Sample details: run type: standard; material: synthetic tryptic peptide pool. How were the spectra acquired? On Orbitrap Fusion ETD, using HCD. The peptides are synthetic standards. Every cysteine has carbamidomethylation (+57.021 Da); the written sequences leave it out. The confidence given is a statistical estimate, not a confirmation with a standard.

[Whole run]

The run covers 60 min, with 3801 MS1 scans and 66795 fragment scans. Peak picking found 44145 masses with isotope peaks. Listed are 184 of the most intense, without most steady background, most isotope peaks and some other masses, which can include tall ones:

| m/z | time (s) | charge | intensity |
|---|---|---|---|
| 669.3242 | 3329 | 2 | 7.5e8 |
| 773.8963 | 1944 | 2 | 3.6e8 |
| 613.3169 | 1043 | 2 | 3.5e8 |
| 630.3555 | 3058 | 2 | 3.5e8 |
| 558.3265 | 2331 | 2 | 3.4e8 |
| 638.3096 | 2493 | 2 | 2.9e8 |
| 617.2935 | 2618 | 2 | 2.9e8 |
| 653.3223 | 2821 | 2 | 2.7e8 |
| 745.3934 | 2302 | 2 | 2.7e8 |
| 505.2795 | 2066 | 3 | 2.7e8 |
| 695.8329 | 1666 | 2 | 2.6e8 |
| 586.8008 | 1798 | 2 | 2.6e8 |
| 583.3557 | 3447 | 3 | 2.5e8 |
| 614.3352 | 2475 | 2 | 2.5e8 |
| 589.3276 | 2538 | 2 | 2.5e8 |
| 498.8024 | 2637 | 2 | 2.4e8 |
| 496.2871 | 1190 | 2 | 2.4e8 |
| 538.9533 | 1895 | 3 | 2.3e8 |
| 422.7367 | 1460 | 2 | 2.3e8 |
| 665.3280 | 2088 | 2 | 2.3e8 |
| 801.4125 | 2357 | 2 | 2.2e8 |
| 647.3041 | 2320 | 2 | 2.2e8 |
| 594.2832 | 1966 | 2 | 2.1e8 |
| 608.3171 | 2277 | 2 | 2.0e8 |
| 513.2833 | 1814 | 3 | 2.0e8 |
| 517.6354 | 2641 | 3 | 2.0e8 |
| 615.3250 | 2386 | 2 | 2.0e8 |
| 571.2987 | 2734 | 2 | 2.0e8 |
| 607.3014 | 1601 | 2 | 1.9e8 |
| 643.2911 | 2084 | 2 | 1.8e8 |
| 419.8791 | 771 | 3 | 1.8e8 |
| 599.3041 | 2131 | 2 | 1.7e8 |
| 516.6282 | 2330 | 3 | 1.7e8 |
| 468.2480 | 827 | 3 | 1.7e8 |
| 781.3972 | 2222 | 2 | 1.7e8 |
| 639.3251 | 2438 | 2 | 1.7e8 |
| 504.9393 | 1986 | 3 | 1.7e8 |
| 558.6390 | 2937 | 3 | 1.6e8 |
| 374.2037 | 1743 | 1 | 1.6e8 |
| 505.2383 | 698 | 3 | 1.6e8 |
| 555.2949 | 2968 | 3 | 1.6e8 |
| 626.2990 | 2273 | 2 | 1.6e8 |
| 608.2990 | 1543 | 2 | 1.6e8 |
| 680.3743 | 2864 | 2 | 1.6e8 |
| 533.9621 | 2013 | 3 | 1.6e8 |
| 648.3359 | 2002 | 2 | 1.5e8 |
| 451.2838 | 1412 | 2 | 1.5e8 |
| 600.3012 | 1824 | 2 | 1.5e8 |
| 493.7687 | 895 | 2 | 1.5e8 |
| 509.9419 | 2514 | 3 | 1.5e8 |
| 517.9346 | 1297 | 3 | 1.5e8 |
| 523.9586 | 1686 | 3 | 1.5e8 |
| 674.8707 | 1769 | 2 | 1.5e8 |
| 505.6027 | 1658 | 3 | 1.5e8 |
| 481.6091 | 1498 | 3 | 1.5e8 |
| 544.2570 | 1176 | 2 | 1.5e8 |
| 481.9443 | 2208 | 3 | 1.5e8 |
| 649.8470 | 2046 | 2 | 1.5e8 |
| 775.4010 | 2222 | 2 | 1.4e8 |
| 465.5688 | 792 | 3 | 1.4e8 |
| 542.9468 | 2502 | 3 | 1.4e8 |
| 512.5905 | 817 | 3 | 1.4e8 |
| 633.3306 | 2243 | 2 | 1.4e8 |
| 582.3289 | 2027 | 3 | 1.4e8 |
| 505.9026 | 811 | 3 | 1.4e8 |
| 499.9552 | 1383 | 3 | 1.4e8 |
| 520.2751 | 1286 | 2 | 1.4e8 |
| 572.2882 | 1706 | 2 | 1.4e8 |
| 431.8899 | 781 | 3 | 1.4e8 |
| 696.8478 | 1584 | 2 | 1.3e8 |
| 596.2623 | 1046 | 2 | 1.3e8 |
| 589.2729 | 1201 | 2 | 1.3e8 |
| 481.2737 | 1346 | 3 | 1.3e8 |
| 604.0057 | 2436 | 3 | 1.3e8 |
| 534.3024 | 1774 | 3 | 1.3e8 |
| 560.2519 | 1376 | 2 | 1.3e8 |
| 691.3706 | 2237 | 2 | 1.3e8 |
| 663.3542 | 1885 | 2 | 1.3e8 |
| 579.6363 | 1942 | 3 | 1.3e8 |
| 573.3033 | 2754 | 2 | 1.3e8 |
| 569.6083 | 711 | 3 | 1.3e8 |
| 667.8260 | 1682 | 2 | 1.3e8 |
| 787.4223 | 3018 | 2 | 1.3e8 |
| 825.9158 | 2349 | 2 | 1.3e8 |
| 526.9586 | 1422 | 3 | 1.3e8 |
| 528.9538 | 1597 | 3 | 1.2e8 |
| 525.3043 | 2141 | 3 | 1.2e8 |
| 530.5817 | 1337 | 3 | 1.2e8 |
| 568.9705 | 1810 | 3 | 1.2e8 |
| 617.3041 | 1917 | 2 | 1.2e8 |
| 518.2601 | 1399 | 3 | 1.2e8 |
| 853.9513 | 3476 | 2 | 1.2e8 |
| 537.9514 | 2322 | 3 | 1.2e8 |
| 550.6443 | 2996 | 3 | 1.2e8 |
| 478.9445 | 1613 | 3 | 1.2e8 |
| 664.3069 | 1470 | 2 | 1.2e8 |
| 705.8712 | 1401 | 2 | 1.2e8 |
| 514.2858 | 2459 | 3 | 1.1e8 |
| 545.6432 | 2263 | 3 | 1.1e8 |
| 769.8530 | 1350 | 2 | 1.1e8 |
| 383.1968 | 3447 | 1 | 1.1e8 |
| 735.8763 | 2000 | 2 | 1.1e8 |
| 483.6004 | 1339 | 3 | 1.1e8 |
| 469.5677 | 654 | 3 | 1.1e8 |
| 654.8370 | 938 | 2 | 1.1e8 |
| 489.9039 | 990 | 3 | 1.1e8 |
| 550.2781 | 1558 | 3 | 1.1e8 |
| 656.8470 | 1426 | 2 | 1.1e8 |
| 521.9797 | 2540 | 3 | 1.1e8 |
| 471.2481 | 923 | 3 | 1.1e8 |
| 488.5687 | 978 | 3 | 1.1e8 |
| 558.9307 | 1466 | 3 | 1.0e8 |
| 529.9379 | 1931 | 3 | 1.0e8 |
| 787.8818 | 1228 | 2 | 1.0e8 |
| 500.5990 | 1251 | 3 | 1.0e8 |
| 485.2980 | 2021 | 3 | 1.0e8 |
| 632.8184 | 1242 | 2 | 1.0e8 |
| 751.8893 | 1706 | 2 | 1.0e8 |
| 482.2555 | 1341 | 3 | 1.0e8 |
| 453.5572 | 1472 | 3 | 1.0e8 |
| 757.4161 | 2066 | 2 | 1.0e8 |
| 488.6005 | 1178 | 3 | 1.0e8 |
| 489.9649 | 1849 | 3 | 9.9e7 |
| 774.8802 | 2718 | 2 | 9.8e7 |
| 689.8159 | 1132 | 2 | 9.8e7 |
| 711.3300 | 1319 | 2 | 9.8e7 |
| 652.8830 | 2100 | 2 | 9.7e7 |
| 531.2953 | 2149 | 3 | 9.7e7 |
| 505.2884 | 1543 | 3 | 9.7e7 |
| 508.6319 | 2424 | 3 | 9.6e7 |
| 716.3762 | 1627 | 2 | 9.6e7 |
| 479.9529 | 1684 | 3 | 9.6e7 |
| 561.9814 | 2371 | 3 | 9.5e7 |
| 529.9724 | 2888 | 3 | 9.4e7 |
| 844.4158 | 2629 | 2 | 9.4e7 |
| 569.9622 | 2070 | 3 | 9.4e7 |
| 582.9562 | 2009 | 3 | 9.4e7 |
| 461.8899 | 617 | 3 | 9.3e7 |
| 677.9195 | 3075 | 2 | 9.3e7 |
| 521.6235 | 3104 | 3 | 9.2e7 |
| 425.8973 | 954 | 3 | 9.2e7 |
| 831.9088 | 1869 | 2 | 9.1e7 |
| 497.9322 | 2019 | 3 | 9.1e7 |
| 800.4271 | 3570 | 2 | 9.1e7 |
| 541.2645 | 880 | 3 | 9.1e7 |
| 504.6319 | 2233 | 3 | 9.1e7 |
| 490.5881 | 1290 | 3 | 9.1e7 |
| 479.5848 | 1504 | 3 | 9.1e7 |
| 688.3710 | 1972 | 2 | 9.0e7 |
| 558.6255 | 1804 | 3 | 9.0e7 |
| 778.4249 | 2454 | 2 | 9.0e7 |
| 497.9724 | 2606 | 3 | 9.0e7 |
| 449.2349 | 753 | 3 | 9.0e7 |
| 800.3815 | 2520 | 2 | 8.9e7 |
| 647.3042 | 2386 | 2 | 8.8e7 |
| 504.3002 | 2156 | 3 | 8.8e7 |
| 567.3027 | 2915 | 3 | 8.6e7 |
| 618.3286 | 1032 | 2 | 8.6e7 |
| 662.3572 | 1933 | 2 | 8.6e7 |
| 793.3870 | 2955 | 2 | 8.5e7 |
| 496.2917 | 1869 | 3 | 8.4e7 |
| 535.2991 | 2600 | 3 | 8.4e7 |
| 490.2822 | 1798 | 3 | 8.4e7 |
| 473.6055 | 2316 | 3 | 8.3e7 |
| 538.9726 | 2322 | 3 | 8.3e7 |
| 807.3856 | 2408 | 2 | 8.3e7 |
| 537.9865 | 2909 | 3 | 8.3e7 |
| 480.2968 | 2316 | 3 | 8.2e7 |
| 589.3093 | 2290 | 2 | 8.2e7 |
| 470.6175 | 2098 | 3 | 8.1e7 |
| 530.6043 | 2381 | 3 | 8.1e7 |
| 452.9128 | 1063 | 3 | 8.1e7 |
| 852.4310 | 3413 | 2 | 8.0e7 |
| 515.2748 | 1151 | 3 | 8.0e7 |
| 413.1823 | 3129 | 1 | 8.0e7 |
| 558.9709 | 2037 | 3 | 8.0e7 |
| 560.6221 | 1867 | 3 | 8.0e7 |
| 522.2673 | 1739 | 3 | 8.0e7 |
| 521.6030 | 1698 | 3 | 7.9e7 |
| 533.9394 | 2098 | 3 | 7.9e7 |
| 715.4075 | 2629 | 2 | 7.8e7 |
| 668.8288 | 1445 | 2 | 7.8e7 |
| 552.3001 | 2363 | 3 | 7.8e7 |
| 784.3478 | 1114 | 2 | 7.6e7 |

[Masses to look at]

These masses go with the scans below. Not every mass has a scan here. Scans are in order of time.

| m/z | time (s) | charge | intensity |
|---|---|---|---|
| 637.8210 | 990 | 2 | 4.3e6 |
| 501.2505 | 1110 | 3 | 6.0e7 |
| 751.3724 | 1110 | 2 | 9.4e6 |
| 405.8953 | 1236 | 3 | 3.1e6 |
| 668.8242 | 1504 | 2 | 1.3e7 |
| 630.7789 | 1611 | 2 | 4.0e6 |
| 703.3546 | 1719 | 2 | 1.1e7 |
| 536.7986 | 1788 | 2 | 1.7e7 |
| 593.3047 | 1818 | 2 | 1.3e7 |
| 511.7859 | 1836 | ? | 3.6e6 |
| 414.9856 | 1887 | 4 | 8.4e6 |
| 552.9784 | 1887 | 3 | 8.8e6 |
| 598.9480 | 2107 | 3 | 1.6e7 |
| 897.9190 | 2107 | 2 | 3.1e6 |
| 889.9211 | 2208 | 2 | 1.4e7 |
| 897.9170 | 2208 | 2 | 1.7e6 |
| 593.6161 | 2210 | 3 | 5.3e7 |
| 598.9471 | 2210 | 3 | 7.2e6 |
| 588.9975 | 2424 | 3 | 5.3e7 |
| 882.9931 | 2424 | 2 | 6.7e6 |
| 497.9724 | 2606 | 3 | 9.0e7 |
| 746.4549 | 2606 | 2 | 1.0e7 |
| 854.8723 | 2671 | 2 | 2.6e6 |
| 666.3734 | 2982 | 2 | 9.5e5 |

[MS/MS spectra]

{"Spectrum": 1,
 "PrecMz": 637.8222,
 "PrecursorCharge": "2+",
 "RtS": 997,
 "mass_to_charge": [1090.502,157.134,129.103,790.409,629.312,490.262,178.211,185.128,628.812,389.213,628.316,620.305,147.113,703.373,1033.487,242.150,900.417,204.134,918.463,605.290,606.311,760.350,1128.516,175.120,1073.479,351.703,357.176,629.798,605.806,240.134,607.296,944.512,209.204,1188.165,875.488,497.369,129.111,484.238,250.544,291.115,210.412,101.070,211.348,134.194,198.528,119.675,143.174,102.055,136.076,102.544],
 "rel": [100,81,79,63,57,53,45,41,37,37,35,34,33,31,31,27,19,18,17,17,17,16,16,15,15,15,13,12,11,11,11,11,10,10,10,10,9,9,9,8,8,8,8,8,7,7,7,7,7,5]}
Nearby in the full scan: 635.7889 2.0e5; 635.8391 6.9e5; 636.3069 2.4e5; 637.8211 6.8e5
Labelled peaks:
ion	m/z
y1	147.113
y2	204.134
y4	389.213
y5	490.262
y7	703.373
y8	790.409
y9	918.463
y10	1033.487
y11	1090.502
b2	185.128
b3	242.150
b4	357.176
b12	1128.516
y1-18	129.103
y11-17	1073.479
a2	157.134
precursor-18(2+)	628.812
precursor-17(2+)	629.312
Q immonium	101.070
Rank 1: ALGDQSNVTGQGK, almost certain, 99%

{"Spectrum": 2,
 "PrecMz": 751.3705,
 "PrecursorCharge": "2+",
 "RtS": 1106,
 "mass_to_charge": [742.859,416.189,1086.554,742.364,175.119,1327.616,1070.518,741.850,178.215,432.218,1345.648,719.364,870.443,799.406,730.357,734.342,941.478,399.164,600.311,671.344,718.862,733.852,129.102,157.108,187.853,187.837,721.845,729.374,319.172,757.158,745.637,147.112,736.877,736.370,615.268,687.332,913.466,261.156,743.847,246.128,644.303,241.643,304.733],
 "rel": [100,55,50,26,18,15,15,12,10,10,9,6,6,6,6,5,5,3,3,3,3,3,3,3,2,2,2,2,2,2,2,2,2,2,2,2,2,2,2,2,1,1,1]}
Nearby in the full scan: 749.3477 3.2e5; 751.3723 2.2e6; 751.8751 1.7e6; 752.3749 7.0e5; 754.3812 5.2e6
Labelled peaks:
ion	m/z
y1	175.119
y3	432.218
y10	1086.554
b4	416.189
b6	600.311
b7	671.344
b8	799.406
b9	870.443
b10	941.478
b11	1070.518
b13	1327.616
y1-18	157.108
y5-17	615.268
b4-17	399.164
precursor-18(2+)	742.364
precursor-17(2+)	742.859
Rank 1: RSGDLAAQAAEQER, almost certain, 99%

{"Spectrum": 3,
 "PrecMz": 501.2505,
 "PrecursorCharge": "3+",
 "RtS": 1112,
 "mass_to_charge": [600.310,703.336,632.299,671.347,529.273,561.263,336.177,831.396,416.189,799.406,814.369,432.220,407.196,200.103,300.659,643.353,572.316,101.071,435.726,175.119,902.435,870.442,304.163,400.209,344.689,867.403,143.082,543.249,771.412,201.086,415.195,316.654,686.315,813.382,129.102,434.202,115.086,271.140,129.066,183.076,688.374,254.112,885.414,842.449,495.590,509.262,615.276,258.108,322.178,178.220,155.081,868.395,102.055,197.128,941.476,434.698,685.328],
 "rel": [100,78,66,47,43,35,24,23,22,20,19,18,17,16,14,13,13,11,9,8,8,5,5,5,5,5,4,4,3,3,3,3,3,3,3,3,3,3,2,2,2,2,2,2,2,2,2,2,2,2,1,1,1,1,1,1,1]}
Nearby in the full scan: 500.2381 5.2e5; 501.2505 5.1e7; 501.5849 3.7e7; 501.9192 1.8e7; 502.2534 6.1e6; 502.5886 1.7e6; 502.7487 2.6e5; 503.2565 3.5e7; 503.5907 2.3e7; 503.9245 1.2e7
Same neutral mass as scan 2, at another charge and at about the same time. The peaks in common include that scan's b4, b6, b7, b8, b9, b10, y1 and y3.
Labelled peaks:
ion	m/z
y1	175.119
y2	304.163
y3	432.220
y4	561.263
y5	632.299
y5(2+)	316.654
y6	703.336
y7	831.396
y8	902.435
b4	416.189
b5	529.273
b6	600.310
b6(2+)	300.659
b7	671.347
b7(2+)	336.177
b8	799.406
b8(2+)	400.209
b9	870.442
b9(2+)	435.726
b10	941.476
y3-17	415.195
y4-18	543.249
y5-17	615.276
y6-18	685.328
y6-17	686.315
y7-18	813.382
y7-17	814.369
y7-18(2+)	407.196
y8-17	885.414
a6	572.316
a7	643.353
a8	771.412
a9	842.449
int. AA-28	115.086
int. AA	143.082
int. AE-18	183.076
int. AQ	200.103
int. AE	201.086
int. EQ	258.108
int. AAQ	271.140
Q immonium	101.071
E immonium	102.055
Rank 1: RSGDLAAQAAEQER, almost certain, 99%

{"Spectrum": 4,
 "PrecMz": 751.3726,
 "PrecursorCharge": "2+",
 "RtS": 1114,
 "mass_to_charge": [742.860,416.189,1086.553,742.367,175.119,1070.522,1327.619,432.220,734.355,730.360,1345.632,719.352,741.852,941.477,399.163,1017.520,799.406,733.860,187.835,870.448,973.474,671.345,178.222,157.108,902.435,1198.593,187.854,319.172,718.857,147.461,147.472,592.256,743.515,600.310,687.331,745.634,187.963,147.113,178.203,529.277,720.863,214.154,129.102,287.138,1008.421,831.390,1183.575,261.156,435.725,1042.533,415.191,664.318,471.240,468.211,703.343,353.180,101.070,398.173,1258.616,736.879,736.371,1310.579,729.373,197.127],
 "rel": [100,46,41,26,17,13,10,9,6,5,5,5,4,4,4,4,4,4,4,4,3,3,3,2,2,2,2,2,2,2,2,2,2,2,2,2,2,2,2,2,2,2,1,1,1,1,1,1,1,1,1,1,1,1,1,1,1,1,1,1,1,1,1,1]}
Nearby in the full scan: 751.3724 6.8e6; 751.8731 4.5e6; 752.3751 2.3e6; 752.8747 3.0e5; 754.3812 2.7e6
Same neutral mass as scan 3, at another charge and at about the same time. Shared peaks include that scan's b9, b9(2+), b10, y1, y3, y6, y7 and y8.
Labelled peaks:
ion	m/z
y1	175.119
y3	432.220
y6	703.343
y7	831.390
y8	902.435
y9	973.474
y10	1086.553
y12	1258.616
y13	1345.632
b4	416.189
b5	529.277
b6	600.310
b7	671.345
b8	799.406
b9	870.448
b9(2+)	435.725
b10	941.477
b10(2+)	471.240
b11	1070.522
b12	1198.593
b13	1327.619
b13(2+)	664.318
y1-18	157.108
y2-17	287.138
y3-17	415.191
y11-18	1183.575
b4-18	398.173
b4-17	399.163
b13-17	1310.579
a11	1042.533
precursor-18(2+)	742.367
precursor-17(2+)	742.860
Q immonium	101.070
Rank 1: RSGDLAAQAAEQER, almost certain, 99%

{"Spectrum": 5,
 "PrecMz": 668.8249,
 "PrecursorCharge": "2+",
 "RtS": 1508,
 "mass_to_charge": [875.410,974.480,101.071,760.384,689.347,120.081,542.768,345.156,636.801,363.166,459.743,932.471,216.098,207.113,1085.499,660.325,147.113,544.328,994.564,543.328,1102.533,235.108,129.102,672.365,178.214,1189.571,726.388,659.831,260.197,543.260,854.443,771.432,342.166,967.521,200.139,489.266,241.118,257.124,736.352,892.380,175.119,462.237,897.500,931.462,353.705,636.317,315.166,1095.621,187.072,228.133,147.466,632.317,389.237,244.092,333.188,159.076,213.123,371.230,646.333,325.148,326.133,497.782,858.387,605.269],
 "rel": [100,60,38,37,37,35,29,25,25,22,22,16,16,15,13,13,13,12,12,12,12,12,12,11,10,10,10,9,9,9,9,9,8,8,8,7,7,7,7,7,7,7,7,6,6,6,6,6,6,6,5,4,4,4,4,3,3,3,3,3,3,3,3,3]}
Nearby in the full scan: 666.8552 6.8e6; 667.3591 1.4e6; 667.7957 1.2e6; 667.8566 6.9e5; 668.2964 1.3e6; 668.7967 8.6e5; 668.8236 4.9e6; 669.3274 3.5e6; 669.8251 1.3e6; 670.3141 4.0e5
Labelled peaks:
ion	m/z
y1	147.113
y2	260.197
y3	389.237
y6	689.347
y7	760.384
y8	875.410
y9	974.480
y10	1102.533
y11	1189.571
b2	235.108
b3	363.166
b4	462.237
y1-18	129.102
y3-18	371.230
y8-17	858.387
y10-18(2+)	542.768
y10-17(2+)	543.260
b3-18	345.156
a2	207.113
int. DA-28	159.076
int. DA	187.072
int. QV-28	200.139
int. SQ	216.098
int. QV	228.133
int. NE	244.092
int. SQV	315.166
Q immonium	101.071
F immonium	120.081
Rank 1: FSQVDAGNEELK, almost certain, 99%

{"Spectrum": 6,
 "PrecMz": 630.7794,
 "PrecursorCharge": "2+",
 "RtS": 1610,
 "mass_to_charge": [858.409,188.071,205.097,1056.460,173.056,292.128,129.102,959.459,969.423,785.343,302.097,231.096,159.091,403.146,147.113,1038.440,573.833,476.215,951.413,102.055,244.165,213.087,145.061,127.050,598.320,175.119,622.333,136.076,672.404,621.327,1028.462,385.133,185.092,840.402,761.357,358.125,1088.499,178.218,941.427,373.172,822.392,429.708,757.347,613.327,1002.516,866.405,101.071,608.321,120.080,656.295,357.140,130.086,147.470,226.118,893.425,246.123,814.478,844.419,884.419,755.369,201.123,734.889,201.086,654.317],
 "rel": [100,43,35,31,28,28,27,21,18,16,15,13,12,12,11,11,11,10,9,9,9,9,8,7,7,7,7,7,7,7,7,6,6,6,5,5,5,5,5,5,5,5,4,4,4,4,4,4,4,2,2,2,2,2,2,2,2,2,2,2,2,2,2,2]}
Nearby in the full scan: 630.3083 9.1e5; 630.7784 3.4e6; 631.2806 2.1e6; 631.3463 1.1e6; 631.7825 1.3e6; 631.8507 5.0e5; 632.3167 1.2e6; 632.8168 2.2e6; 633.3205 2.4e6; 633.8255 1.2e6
Labelled peaks:
ion	m/z
y1	205.097
y2	292.128
y4	476.215
y6	761.357
y7	858.409
y7(2+)	429.708
y8	959.459
y9	1088.499
b2	173.056
b3	302.097
b4	403.146
b6	656.295
b7	785.343
b9	969.423
b10	1056.460
y7-18	840.402
b4-18	385.133
b9-18	951.413
b10-18	1038.440
a2	145.061
a7	757.347
a9	941.427
a10	1028.462
int. PS	185.092
int. ET-18	213.087
int. ET	231.096
int. PREPSS	654.317
E immonium	102.055
W immonium	159.091
Rank 1: GDETPREPSSW, almost certain, 99%

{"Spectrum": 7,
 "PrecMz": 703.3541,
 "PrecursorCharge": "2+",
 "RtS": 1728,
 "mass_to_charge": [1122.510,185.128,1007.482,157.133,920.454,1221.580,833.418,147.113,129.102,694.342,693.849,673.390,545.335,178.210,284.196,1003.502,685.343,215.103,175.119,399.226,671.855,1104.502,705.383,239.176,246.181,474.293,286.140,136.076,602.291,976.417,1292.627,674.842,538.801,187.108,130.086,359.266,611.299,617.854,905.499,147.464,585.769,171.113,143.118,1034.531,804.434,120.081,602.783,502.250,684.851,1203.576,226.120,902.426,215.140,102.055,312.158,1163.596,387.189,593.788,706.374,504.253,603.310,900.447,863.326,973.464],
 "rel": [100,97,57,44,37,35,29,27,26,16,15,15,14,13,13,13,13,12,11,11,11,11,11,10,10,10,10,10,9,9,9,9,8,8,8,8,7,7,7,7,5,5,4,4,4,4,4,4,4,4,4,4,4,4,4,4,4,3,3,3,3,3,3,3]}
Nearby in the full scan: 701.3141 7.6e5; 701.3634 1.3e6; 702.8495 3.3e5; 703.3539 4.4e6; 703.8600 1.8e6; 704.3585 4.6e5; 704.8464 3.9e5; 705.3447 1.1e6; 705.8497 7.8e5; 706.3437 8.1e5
Labelled peaks:
ion	m/z
y1	147.113
y2	246.181
y3	359.266
y4	474.293
y5	545.335
y6	673.390
y7	833.418
y8	920.454
y9	1007.482
y9(2+)	504.253
y10	1122.510
y11	1221.580
y11(2+)	611.299
y12	1292.627
b2	185.128
b3	284.196
b4	399.226
y1-18	129.102
y1-17	130.086
y10-18	1104.502
y11-18	1203.576
y11-18(2+)	602.291
y11-17(2+)	602.783
a2	157.133
precursor-18(2+)	694.342
int. AV-28	143.118
int. AV	171.113
int. VD-28	187.108
int. VD	215.103
int. AVD	286.140
Rank 1: LAVDSSCQADLVK, almost certain, 99%

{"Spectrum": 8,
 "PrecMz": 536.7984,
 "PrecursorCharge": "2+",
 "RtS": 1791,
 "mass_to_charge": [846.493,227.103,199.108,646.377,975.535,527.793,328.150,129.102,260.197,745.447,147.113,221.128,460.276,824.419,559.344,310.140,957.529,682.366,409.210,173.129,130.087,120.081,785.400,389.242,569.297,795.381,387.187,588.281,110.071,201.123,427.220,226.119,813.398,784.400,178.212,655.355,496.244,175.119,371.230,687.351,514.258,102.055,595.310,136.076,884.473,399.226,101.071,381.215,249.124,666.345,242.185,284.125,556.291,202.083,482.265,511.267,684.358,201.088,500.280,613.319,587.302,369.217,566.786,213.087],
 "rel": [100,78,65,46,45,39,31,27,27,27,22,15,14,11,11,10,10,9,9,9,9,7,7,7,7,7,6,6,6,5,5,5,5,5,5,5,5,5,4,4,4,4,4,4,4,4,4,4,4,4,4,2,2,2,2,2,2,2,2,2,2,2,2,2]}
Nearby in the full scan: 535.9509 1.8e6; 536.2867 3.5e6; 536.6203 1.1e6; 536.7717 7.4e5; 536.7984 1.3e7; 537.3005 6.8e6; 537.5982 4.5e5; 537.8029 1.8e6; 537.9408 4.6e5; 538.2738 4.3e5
Labelled peaks:
ion	m/z
y1	147.113
y2	260.197
y3	389.242
y4	460.276
y5	559.344
y6	646.377
y7	745.447
y8	846.493
y9	975.535
b2	227.103
b3	328.150
b4	427.220
b6	613.319
b7	684.358
b8	813.398
y1-18	129.102
y1-17	130.087
y2-18	242.185
y3-18	371.230
y9-18	957.529
b3-18	310.140
b4-18	409.210
b5-18	496.244
b6-18	595.310
b7-18	666.345
b8-18	795.381
a2	199.108
a4	399.226
a8	785.400
precursor-18(2+)	527.793
int. TV-28	173.129
int. AE	201.088
int. TV	201.123
int. SVAE	387.187
E immonium	102.055
Rank 1: PETVSVAELK, almost certain, 99%

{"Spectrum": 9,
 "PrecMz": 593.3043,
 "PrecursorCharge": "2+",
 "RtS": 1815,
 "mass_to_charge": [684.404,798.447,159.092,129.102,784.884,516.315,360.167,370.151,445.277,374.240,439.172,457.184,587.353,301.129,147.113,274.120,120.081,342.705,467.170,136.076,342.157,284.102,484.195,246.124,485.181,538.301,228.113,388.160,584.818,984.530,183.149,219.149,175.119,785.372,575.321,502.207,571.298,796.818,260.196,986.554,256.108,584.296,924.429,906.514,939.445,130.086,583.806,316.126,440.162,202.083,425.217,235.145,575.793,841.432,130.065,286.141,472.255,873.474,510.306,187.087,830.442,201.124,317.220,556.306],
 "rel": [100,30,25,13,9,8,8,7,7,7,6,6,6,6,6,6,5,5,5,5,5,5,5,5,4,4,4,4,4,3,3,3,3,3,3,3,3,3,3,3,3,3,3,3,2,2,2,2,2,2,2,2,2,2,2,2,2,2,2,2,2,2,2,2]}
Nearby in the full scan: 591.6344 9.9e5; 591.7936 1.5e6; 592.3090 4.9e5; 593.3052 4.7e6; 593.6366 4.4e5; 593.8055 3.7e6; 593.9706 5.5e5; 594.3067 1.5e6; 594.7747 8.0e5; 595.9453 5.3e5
Labelled peaks:
ion	m/z
y1	147.113
y2	260.196
y3	317.220
y4	374.240
y5	445.277
y6	516.315
y7	587.353
y8	684.404
y8(2+)	342.705
y9	798.447
y10	984.530
b3	202.083
b4	388.160
b5	502.207
y1-18	129.102
y1-17	130.086
b4-18	370.151
b5-18	484.195
b5-17	485.181
a4	360.167
precursor-18(2+)	584.296
int. SW-28	246.124
int. SW-18	256.108
int. SW	274.120
int. WN	301.129
int. PAAAGG	425.217
W immonium	159.092
Rank 1: GGSWNPAAAGGLK, almost certain, 99%

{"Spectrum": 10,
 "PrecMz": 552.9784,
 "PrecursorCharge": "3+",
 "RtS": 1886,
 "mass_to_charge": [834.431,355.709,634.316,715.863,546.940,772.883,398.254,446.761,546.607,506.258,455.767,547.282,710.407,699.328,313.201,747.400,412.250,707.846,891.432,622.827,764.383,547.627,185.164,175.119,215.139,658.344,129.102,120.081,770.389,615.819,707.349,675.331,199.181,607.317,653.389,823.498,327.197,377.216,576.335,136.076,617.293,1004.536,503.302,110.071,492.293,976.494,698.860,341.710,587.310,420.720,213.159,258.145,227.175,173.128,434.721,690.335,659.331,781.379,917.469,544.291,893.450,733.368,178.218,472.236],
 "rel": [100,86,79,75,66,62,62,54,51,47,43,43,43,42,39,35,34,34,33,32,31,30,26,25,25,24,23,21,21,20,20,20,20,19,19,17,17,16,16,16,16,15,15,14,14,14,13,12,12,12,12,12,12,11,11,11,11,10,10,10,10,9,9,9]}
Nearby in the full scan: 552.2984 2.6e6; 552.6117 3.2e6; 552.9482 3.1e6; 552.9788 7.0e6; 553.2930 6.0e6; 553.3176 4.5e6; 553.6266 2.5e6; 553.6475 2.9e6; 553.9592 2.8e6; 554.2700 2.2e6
Labelled peaks:
ion	m/z
y1	175.119
y3	377.216
y4	506.258
y5	634.316
y6	747.400
y7	834.431
y9	1004.536
b5	653.389
b5(2+)	327.197
b6	710.407
b6(2+)	355.709
b7	823.498
b7(2+)	412.250
b8(2+)	455.767
b10(2+)	576.335
y5-17	617.293
b8-18(2+)	446.761
b9-18(2+)	503.302
int. GIS	258.145
int. LQET	472.236
H immonium	110.071
F immonium	120.081
Rank 1: FLRVHGISLQETTR, almost certain, 99%

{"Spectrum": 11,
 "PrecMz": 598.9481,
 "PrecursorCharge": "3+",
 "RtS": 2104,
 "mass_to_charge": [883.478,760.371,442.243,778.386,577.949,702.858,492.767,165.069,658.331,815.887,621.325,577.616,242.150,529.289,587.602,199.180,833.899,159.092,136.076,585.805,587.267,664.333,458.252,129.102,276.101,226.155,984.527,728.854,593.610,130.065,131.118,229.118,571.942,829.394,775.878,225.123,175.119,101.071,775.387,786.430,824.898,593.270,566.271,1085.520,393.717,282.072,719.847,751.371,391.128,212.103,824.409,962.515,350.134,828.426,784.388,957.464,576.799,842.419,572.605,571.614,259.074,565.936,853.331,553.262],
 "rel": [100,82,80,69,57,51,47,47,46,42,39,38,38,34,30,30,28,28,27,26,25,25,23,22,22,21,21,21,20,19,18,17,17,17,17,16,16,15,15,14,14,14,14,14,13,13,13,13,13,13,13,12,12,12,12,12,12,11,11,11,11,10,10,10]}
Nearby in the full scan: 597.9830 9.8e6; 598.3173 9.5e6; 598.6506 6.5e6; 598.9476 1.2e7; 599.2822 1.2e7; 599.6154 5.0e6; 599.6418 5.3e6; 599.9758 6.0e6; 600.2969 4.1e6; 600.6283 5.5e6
Labelled peaks:
ion	m/z
y1	175.119
y3	458.252
y4	529.289
y5	658.331
y6	786.430
y6(2+)	393.717
y7	883.478
y7(2+)	442.243
y8	984.527
y8(2+)	492.767
y9(2+)	585.805
y10(2+)	621.325
y11(2+)	702.858
y12(2+)	760.371
b2	276.101
b3	391.128
y9-18(2+)	576.799
y12-18(2+)	751.371
y13-17(2+)	815.887
b2-64	212.103
b2-17	259.074
precursor-64(3+)	577.616
precursor-17(3+)	593.270
int. PK	226.155
int. DYA	350.134
Q immonium	101.071
Y immonium	136.076
W immonium	159.092
precursor-64(3+)+i	577.949
precursor-17(3+)+i	593.610
Rank 1: M(ox)QDYAWTPKEAPWR, almost certain, 99%

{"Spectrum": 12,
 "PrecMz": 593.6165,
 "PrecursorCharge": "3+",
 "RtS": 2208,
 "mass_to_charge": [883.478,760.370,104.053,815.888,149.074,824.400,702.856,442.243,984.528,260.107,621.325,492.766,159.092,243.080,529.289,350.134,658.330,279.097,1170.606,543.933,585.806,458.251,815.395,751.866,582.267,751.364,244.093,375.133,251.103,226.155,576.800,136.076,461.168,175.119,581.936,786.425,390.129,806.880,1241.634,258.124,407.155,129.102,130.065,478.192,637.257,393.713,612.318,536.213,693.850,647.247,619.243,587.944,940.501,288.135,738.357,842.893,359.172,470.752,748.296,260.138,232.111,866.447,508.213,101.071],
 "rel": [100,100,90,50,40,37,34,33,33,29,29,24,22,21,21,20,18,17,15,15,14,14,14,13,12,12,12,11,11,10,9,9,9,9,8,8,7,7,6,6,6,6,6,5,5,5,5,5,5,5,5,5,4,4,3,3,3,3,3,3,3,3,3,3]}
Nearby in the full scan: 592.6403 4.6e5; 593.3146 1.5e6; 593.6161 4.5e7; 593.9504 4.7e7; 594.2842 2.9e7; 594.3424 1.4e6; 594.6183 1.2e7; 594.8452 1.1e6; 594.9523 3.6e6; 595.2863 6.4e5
Relative to scan 11, this peptide measures about 15.99 Da lighter. The peaks in common include that scan's y7, y7(2+), y8, y8(2+), y9(2+), y10(2+), y11(2+) and y12(2+). Shifted by that mass: that scan's b2 to 260.107, b3 to 375.133.
Labelled peaks:
ion	m/z
y1	175.119
y3	458.251
y4	529.289
y5	658.330
y6	786.425
y6(2+)	393.713
y7	883.478
y7(2+)	442.243
y8	984.528
y8(2+)	492.766
y9	1170.606
y9(2+)	585.806
y10	1241.634
y10(2+)	621.325
y11(2+)	702.856
y12(2+)	760.370
y13(2+)	824.400
b2	260.107
b3	375.133
y7-17	866.447
y9-18(2+)	576.800
y10-18(2+)	612.318
y11-18(2+)	693.850
y12-18(2+)	751.364
y13-18(2+)	815.395
y13-17(2+)	815.888
b2-17	243.080
a2	232.111
precursor-17(3+)	587.944
int. PK	226.155
int. QD	244.093
int. DY-28	251.103
int. AW	258.124
int. WT-28	260.138
int. DY	279.097
int. WT	288.135
int. DYA	350.134
int. AWT	359.172
int. QDY	407.155
int. QDYA	478.192
int. DYAW	536.213
Q immonium	101.071
M immonium	104.053
Y immonium	136.076
W immonium	159.092
y12-18(2+)+i	751.866
Rank 1: MQDYAWTPKEAPWR, almost certain, 99%

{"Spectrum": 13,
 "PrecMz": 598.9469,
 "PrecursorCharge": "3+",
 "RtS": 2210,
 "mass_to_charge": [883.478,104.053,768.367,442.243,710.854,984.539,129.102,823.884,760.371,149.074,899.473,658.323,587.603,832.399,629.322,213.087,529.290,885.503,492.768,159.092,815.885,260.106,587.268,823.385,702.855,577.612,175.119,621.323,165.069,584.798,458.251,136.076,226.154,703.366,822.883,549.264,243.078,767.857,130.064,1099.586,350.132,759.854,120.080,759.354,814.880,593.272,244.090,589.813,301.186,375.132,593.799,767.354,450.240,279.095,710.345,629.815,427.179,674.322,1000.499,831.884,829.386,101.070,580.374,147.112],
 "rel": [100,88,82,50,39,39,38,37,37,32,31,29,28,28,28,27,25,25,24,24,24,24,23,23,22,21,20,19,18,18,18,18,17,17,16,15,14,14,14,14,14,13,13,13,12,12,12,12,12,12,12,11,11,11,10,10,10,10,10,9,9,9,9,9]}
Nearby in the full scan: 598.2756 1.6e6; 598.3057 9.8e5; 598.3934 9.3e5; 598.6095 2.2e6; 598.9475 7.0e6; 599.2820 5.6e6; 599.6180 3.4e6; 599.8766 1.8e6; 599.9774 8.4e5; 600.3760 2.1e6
The same precursor as scan 11, but 2 min later. A modification may sit on another residue here, which would move the fragments between the two sites. The peaks in common include that scan's y1, y3, y4, y7, y7(2+) and y8(2+).
Labelled peaks:
ion	m/z
y1	175.119
y3	458.251
y4	529.290
y7	883.478
y7(2+)	442.243
y8(2+)	492.768
y9(2+)	593.799
y10(2+)	629.322
y11(2+)	710.854
y12(2+)	768.367
y13(2+)	832.399
b2	260.106
b3	375.132
y9-18(2+)	584.798
y12-17(2+)	759.854
y13-18(2+)	823.385
y13-17(2+)	823.884
b2-17	243.078
precursor-17(3+)	593.272
int. PK	226.154
int. QD	244.090
int. DY	279.095
int. DYA	350.132
Q immonium	101.070
M immonium	104.053
Y immonium	136.076
W immonium	159.092
y10(2+)+i	629.815
Rank 1: MQDYAW(ox)TPKEAPWR, almost certain, 98%

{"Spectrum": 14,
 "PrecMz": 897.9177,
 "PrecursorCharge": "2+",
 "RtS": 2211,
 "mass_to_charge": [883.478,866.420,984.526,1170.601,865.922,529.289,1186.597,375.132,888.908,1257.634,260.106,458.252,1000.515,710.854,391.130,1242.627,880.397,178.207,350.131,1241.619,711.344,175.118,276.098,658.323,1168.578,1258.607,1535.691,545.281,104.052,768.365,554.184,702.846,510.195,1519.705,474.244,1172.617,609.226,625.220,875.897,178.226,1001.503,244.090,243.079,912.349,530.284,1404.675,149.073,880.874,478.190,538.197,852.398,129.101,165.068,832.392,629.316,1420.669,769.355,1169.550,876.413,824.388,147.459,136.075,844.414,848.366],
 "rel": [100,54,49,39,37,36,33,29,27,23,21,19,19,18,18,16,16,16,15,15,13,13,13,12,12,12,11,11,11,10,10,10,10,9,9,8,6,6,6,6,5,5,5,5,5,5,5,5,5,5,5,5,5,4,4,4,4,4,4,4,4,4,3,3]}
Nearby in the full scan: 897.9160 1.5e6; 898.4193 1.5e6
The same neutral mass as scan 11, at another charge, but 2 min later. A modification may sit on another residue here, which would move the fragments between the two sites. The peaks in common include scan 11's y1, y3, y4, y5, y7 and y8.
Labelled peaks:
ion	m/z
y1	175.118
y3	458.252
y4	529.289
y5	658.323
y7	883.478
y8	984.526
y9	1186.597
y10	1257.634
y10(2+)	629.316
y11	1420.669
y11(2+)	710.854
y12(2+)	768.365
y13(2+)	832.392
b2	260.106
b3	375.132
b4	538.197
b5	609.226
b7	912.349
y9-18	1168.578
y9-17	1169.550
b2-17	243.079
a4	510.195
precursor-18(2+)	888.908
int. QD	244.090
int. DYA	350.131
int. QDYA	478.190
M immonium	104.052
Y immonium	136.075
y4+i	530.284
y11(2+)+i	711.344
Rank 1: MQDYAW(ox)TPKEAPWR, highly likely, 90%; M(ox)QDYAWTPKEAPWR, less likely, 10%

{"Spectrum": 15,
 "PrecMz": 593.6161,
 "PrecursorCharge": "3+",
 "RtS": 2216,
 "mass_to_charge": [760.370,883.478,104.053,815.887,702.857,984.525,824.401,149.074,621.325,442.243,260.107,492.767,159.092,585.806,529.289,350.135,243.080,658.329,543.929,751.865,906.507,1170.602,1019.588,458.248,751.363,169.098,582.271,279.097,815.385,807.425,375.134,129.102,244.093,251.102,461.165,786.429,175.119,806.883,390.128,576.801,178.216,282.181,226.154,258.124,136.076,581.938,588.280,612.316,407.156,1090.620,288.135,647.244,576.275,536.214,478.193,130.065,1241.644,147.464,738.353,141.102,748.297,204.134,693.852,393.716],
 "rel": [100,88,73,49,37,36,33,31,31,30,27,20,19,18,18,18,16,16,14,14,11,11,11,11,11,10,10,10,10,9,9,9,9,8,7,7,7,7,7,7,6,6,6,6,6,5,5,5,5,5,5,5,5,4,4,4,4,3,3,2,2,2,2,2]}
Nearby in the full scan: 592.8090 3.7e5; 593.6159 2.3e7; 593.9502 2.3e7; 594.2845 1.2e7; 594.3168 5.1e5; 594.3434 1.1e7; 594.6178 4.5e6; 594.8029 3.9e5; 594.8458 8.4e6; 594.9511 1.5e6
Same precursor as scan 12 and at about the same time. Shared peaks include scan 12's y8(2+), y9, y9(2+), y10, y10(2+), y11(2+), y12(2+) and y13(2+).
Labelled peaks:
ion	m/z
y1	175.119
y3	458.248
y4	529.289
y5	658.329
y6	786.429
y6(2+)	393.716
y7	883.478
y7(2+)	442.243
y8	984.525
y8(2+)	492.767
y9	1170.602
y9(2+)	585.806
y10	1241.644
y10(2+)	621.325
y11(2+)	702.857
y12(2+)	760.370
y13(2+)	824.401
b2	260.107
b3	375.134
y9-18(2+)	576.801
y10-18(2+)	612.316
y11-18(2+)	693.852
y12-18(2+)	751.363
y13-17(2+)	815.887
b2-17	243.080
int. AP-28	141.102
int. AP	169.098
int. PK	226.154
int. QD	244.093
int. DY-28	251.102
int. AW	258.124
int. DY	279.097
int. WT	288.135
int. DYA	350.135
int. QDY	407.156
int. QDYA	478.193
int. DYAW	536.214
M immonium	104.053
Y immonium	136.076
W immonium	159.092
y12-18(2+)+i	751.865
Rank 1: MQDYAWTPKEAPWR, almost certain, 99%

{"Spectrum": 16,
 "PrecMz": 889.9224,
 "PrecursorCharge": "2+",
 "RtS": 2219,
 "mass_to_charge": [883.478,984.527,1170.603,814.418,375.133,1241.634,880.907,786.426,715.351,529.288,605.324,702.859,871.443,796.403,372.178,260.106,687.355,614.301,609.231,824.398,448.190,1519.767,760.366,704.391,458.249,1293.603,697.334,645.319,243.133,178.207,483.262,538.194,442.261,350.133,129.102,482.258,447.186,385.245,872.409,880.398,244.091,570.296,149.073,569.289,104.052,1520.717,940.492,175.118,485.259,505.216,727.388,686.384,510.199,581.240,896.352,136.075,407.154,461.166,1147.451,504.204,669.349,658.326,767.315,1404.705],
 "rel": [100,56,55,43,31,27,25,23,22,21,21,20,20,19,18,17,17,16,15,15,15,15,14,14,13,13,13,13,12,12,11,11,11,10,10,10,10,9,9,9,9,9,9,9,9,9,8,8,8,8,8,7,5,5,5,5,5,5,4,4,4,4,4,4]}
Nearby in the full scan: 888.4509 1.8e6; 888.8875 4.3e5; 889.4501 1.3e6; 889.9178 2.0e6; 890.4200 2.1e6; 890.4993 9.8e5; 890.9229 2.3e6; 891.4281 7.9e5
The same neutral mass as scan 12, in a different charge state and at about the same time. Recurring here: that scan's y6, y7, y8, y9, y10, y11(2+), y12(2+) and y13(2+).
Labelled peaks:
ion	m/z
y1	175.118
y3	458.249
y4	529.288
y5	658.326
y6	786.426
y7	883.478
y8	984.527
y9	1170.603
y10	1241.634
y11	1404.705
y11(2+)	702.859
y12(2+)	760.366
y13(2+)	824.398
b2	260.106
b3	375.133
b4	538.194
b5	609.231
b7	896.352
a4	510.199
a5	581.240
precursor-18(2+)	880.907
int. QD	244.091
int. DYA	350.133
int. QDY	407.154
M immonium	104.052
Y immonium	136.075
Rank 1: MQDYAWTPKEAPWR, almost certain, 99%

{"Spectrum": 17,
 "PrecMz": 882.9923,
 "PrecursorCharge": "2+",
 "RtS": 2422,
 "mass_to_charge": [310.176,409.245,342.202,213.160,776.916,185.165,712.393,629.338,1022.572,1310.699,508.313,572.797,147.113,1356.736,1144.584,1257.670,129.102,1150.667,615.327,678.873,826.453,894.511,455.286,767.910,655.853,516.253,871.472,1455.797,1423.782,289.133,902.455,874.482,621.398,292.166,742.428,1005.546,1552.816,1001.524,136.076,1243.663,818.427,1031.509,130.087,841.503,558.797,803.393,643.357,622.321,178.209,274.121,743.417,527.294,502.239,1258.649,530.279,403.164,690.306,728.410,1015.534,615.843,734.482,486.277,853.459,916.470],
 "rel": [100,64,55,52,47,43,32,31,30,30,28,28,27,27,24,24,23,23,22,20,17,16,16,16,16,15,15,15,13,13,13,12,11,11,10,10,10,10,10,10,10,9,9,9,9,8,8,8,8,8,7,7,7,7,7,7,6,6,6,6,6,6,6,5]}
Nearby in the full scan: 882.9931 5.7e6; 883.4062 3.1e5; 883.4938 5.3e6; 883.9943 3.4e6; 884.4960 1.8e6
Labelled peaks:
ion	m/z
y1	147.113
y2	310.176
y3	409.245
y4	508.313
y5	621.398
y6	734.482
y7	894.511
y8	1022.572
y9	1150.667
y10	1310.699
y10(2+)	655.853
y11	1423.782
y11(2+)	712.393
y12	1552.816
y12(2+)	776.916
y13(2+)	826.453
b2	213.160
b3	342.202
b4	455.286
b6	743.417
b7	871.472
b8	1031.509
b8(2+)	516.253
b9	1144.584
b9(2+)	572.797
b10	1257.670
b10(2+)	629.338
b11	1356.736
b11(2+)	678.873
b12	1455.797
b12(2+)	728.410
y1-18	129.102
y1-17	130.087
y2-18	292.166
y8-17	1005.546
y12-18(2+)	767.910
b7-18	853.459
a2	185.165
precursor-17(2+)	874.482
int. LC	274.121
int. CK	289.133
int. ELC	403.164
int. CLLV	486.277
int. VELC	502.239
int. LCKQ	530.279
Y immonium	136.076
Rank 1: LVELCKQCLLVVYK, almost certain, 99%

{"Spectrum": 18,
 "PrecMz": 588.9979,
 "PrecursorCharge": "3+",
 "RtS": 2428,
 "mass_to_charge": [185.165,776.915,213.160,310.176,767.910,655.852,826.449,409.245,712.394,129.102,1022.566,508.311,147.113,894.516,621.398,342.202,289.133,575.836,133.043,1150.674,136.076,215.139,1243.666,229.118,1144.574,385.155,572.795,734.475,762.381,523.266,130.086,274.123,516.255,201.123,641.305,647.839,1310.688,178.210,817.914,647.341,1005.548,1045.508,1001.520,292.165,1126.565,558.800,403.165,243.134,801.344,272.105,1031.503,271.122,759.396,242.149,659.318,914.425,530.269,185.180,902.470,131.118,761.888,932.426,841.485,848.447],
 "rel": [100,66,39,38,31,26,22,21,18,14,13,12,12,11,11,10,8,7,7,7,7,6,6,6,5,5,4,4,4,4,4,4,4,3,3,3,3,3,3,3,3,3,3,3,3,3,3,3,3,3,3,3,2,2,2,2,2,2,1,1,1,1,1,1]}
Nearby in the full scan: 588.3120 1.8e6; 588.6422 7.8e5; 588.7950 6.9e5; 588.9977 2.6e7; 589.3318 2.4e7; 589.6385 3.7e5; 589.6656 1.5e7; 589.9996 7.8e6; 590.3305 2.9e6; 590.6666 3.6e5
Same neutral mass as scan 17, in a different charge state and at about the same time. The peaks in common include scan 17's y7, y8, y9, y10, y10(2+), y11(2+), y12(2+) and y13(2+).
Labelled peaks:
ion	m/z
y1	147.113
y2	310.176
y3	409.245
y4	508.311
y5	621.398
y6	734.475
y7	894.516
y8	1022.566
y9	1150.674
y9(2+)	575.836
y10	1310.688
y10(2+)	655.852
y11(2+)	712.394
y12(2+)	776.915
y13(2+)	826.449
b2	213.160
b3	342.202
b8	1031.503
b8(2+)	516.255
b9(2+)	572.795
y1-18	129.102
y1-17	130.086
y2-18	292.165
y8-17	1005.548
y10-17(2+)	647.341
y12-18(2+)	767.910
b9-18	1126.565
a2	185.165
int. VE-28	201.123
int. EL-28	215.139
int. VE	229.118
int. EL	243.134
int. LC	274.123
int. CK	289.133
int. ELC-18	385.155
int. ELC	403.165
int. LCKQ	530.269
C(cam) immonium	133.043
Y immonium	136.076
y10-17(2+)+i	647.839
Rank 1: LVELCKQCLLVVYK, almost certain, 99%

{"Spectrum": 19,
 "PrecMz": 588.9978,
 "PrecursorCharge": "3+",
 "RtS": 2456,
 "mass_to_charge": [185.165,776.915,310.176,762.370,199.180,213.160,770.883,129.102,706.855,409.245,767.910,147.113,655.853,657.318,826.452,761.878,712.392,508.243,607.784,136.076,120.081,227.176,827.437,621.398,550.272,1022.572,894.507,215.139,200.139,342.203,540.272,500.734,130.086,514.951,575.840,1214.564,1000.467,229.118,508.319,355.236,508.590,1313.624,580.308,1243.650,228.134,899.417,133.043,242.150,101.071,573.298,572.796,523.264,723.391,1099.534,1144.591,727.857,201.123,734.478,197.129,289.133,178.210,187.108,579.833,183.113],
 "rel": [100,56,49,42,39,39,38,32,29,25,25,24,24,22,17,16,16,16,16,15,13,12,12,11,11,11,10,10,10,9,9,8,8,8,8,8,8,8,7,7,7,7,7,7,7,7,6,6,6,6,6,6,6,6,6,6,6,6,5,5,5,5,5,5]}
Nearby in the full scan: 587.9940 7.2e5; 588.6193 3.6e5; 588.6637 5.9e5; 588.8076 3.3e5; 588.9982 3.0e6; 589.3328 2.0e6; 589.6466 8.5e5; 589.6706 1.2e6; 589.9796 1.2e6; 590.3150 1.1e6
Same precursor as scan 18 and at about the same time. The peaks in common include that scan's y6, y7, y8, y9(2+), y10(2+), y11(2+), y12(2+) and y13(2+).
Labelled peaks:
ion	m/z
y1	147.113
y2	310.176
y3	409.245
y4	508.319
y5	621.398
y6	734.478
y7	894.507
y8	1022.572
y9(2+)	575.840
y10(2+)	655.853
y11(2+)	712.392
y12(2+)	776.915
y13(2+)	826.452
b2	213.160
b3	342.203
b9	1144.591
b9(2+)	572.796
y1-18	129.102
y1-17	130.086
y12-18(2+)	767.910
a2	185.165
int. VE-28	201.123
int. VE	229.118
int. CK	289.133
Q immonium	101.071
C(cam) immonium	133.043
Y immonium	136.076
b9(2+)+i	573.298
Rank 1: LVELCKQCLLVVYK, almost certain, 99%
Apparently also in the isolation window: LIQVVDVTWRYSCK, 3+, precursor 589.65. Ions: b2 227.176, b3 355.236, y6 899.417, y7 1000.467, y8 1099.534, y9 1214.564, y10 1313.624

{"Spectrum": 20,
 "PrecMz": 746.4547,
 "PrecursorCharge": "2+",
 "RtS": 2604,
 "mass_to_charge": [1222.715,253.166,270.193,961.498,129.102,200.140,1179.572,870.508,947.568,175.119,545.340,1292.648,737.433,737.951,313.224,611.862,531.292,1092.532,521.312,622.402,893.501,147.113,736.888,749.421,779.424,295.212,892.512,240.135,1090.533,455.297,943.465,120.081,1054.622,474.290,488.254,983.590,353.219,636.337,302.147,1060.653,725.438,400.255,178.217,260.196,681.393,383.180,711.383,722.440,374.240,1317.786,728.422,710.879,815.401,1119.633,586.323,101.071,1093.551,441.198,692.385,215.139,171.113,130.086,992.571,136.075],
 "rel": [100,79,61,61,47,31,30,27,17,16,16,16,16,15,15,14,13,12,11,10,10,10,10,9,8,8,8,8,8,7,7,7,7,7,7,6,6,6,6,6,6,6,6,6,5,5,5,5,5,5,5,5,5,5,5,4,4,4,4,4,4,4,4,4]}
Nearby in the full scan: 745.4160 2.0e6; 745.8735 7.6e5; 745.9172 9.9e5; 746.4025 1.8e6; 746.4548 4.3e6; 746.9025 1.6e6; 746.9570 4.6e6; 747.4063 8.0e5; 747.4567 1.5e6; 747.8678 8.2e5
Labelled peaks:
ion	m/z
y1	175.119
y5	545.340
y8	870.508
y9	983.590
y10	1054.622
y12	1222.715
y12(2+)	611.862
b2	270.193
b6	622.402
b9	947.568
b9(2+)	474.290
b10	1060.653
b13	1317.786
y3-17	302.147
y13-17(2+)	681.393
b2-17	253.166
int. LG	171.113
int. PAA	240.135
int. PAAL	353.219
Rank 1: LRPAALPVELLGSR, almost certain, 99%

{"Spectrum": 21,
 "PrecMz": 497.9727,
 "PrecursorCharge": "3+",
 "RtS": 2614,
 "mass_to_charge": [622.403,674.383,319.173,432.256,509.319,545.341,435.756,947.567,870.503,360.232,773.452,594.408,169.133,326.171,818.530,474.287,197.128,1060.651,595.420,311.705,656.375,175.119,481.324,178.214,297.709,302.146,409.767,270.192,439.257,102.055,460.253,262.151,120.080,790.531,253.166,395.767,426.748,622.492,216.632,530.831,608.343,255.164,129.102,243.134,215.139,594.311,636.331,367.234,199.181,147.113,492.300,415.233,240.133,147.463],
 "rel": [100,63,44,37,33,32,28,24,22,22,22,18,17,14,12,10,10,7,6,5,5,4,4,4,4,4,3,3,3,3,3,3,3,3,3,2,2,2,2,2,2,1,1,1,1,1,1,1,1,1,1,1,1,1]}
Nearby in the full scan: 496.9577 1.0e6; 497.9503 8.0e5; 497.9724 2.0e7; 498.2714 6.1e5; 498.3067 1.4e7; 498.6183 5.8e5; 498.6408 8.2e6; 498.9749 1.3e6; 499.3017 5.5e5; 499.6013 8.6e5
The same neutral mass as scan 20, in a different charge state and at about the same time. Recurring here: scan 20's b2, b6, b9, b9(2+), b10, y1, y5 and y8.
Labelled peaks:
ion	m/z
y1	175.119
y2	262.151
y3	319.173
y4	432.256
y4(2+)	216.632
y5	545.341
y6	674.383
y7	773.452
y8	870.503
y8(2+)	435.756
y9(2+)	492.300
b2	270.192
b5	509.319
b5(2+)	255.164
b6	622.403
b6(2+)	311.705
b7(2+)	360.232
b8	818.530
b8(2+)	409.767
b9	947.567
b9(2+)	474.287
b10	1060.651
b10(2+)	530.831
y3-17	302.146
y4-17	415.233
y6-18	656.375
y8-18(2+)	426.748
b2-17	253.166
a5	481.324
a6	594.408
a8	790.531
int. PV-28	169.133
int. PV	197.128
int. EL-28	215.139
int. PAA	240.133
int. EL	243.134
int. PVE	326.171
int. LPVE	439.257
E immonium	102.055
a6+i	595.420
Rank 1: LRPAALPVELLGSR, almost certain, 99%

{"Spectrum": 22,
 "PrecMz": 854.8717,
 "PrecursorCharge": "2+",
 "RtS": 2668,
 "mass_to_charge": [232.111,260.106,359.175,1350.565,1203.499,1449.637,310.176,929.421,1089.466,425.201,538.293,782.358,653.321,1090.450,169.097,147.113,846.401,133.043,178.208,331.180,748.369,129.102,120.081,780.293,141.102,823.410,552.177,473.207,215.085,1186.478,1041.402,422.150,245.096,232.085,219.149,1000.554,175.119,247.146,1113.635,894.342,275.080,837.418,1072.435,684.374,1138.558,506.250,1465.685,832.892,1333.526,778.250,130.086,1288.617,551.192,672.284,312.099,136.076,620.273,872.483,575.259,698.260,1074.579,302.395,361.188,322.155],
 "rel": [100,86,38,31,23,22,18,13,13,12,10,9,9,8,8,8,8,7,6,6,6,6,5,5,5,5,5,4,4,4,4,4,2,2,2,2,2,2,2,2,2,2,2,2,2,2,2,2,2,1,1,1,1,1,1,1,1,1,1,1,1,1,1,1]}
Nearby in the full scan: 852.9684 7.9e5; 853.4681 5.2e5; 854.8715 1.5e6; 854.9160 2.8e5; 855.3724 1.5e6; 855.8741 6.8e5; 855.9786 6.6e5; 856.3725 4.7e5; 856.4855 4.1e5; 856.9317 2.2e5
Labelled peaks:
ion	m/z
y1	147.113
y2	310.176
y3	425.201
y4	538.293
y5	653.321
y6	782.358
y7	929.421
y8	1089.466
y9	1203.499
y10	1350.565
y11	1449.637
b2	260.106
b3	359.175
b4	506.250
b5	620.273
y1-18	129.102
y1-17	130.086
y8-17	1072.435
y9-17	1186.478
y10-17	1333.526
a1	133.043
a2	232.111
a3	331.180
int. VF-28	219.149
int. VF	247.146
int. NC	275.080
int. VFN	361.188
int. FNC	422.150
int. NCFE	551.192
int. CFED	552.177
F immonium	120.081
Y immonium	136.076
Rank 1: CVVFNCFEDLDYK, almost certain, 99%

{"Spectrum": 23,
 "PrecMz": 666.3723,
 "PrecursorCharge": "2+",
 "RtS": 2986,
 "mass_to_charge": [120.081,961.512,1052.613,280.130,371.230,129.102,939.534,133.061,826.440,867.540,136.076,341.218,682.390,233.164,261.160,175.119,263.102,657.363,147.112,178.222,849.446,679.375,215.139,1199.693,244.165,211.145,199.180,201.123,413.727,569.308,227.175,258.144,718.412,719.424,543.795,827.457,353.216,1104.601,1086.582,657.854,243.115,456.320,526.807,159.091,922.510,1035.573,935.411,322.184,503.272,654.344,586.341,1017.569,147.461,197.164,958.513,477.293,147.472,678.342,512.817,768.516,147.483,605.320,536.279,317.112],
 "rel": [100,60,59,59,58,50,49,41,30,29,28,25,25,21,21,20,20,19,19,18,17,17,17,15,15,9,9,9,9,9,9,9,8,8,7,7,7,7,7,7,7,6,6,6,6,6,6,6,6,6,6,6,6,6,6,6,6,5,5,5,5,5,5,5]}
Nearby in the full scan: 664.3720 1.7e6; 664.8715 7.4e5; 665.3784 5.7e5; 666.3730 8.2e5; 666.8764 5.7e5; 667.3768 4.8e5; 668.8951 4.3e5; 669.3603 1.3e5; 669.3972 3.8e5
Labelled peaks:
ion	m/z
y1	133.061
y2	280.130
y8	961.512
b2	258.144
b3	371.230
b6	679.375
b7	826.440
b7(2+)	413.727
b8	939.534
b9	1052.613
b9(2+)	526.807
b10	1199.693
y2-17	263.102
b3-18	353.216
b8-17	922.510
b9-17	1035.573
precursor-18(2+)	657.363
precursor-17(2+)	657.854
int. LL-28	199.180
int. IP	211.145
int. LL	227.175
int. FL-28	233.164
int. FL	261.160
int. PPNFL	569.308
int. PPNFLL	682.390
F immonium	120.081
b7+i	827.457
Rank 1: KEIPPNFLLFN, almost certain, 99%

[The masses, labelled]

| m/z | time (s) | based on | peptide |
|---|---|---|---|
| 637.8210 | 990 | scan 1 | ALGDQSNVTGQGK |
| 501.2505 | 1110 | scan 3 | RSGDLAAQAAEQER |
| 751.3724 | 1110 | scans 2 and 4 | RSGDLAAQAAEQER |
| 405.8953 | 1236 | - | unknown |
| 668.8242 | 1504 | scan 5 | FSQVDAGNEELK |
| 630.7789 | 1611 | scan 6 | GDETPREPSSW |
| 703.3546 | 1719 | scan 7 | LAVDSSCQADLVK |
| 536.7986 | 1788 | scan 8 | PETVSVAELK |
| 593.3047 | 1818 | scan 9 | GGSWNPAAAGGLK |
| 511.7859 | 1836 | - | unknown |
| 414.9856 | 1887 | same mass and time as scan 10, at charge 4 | FLRVHGISLQETTR |
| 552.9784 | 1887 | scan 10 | FLRVHGISLQETTR |
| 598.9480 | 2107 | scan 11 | M(ox)QDYAWTPKEAPWR |
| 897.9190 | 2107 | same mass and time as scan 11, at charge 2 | M(ox)QDYAWTPKEAPWR |
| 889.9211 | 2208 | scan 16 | MQDYAWTPKEAPWR |
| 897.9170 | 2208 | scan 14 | MQDYAW(ox)TPKEAPWR (site uncertain) |
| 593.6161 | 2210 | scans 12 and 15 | MQDYAWTPKEAPWR |
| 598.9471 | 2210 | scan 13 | MQDYAW(ox)TPKEAPWR |
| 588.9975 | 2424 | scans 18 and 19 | LVELCKQCLLVVYK |
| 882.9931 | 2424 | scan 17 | LVELCKQCLLVVYK |
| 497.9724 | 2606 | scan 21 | LRPAALPVELLGSR |
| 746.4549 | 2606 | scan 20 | LRPAALPVELLGSR |
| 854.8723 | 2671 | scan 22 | CVVFNCFEDLDYK |
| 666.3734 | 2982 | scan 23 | KEIPPNFLLFN |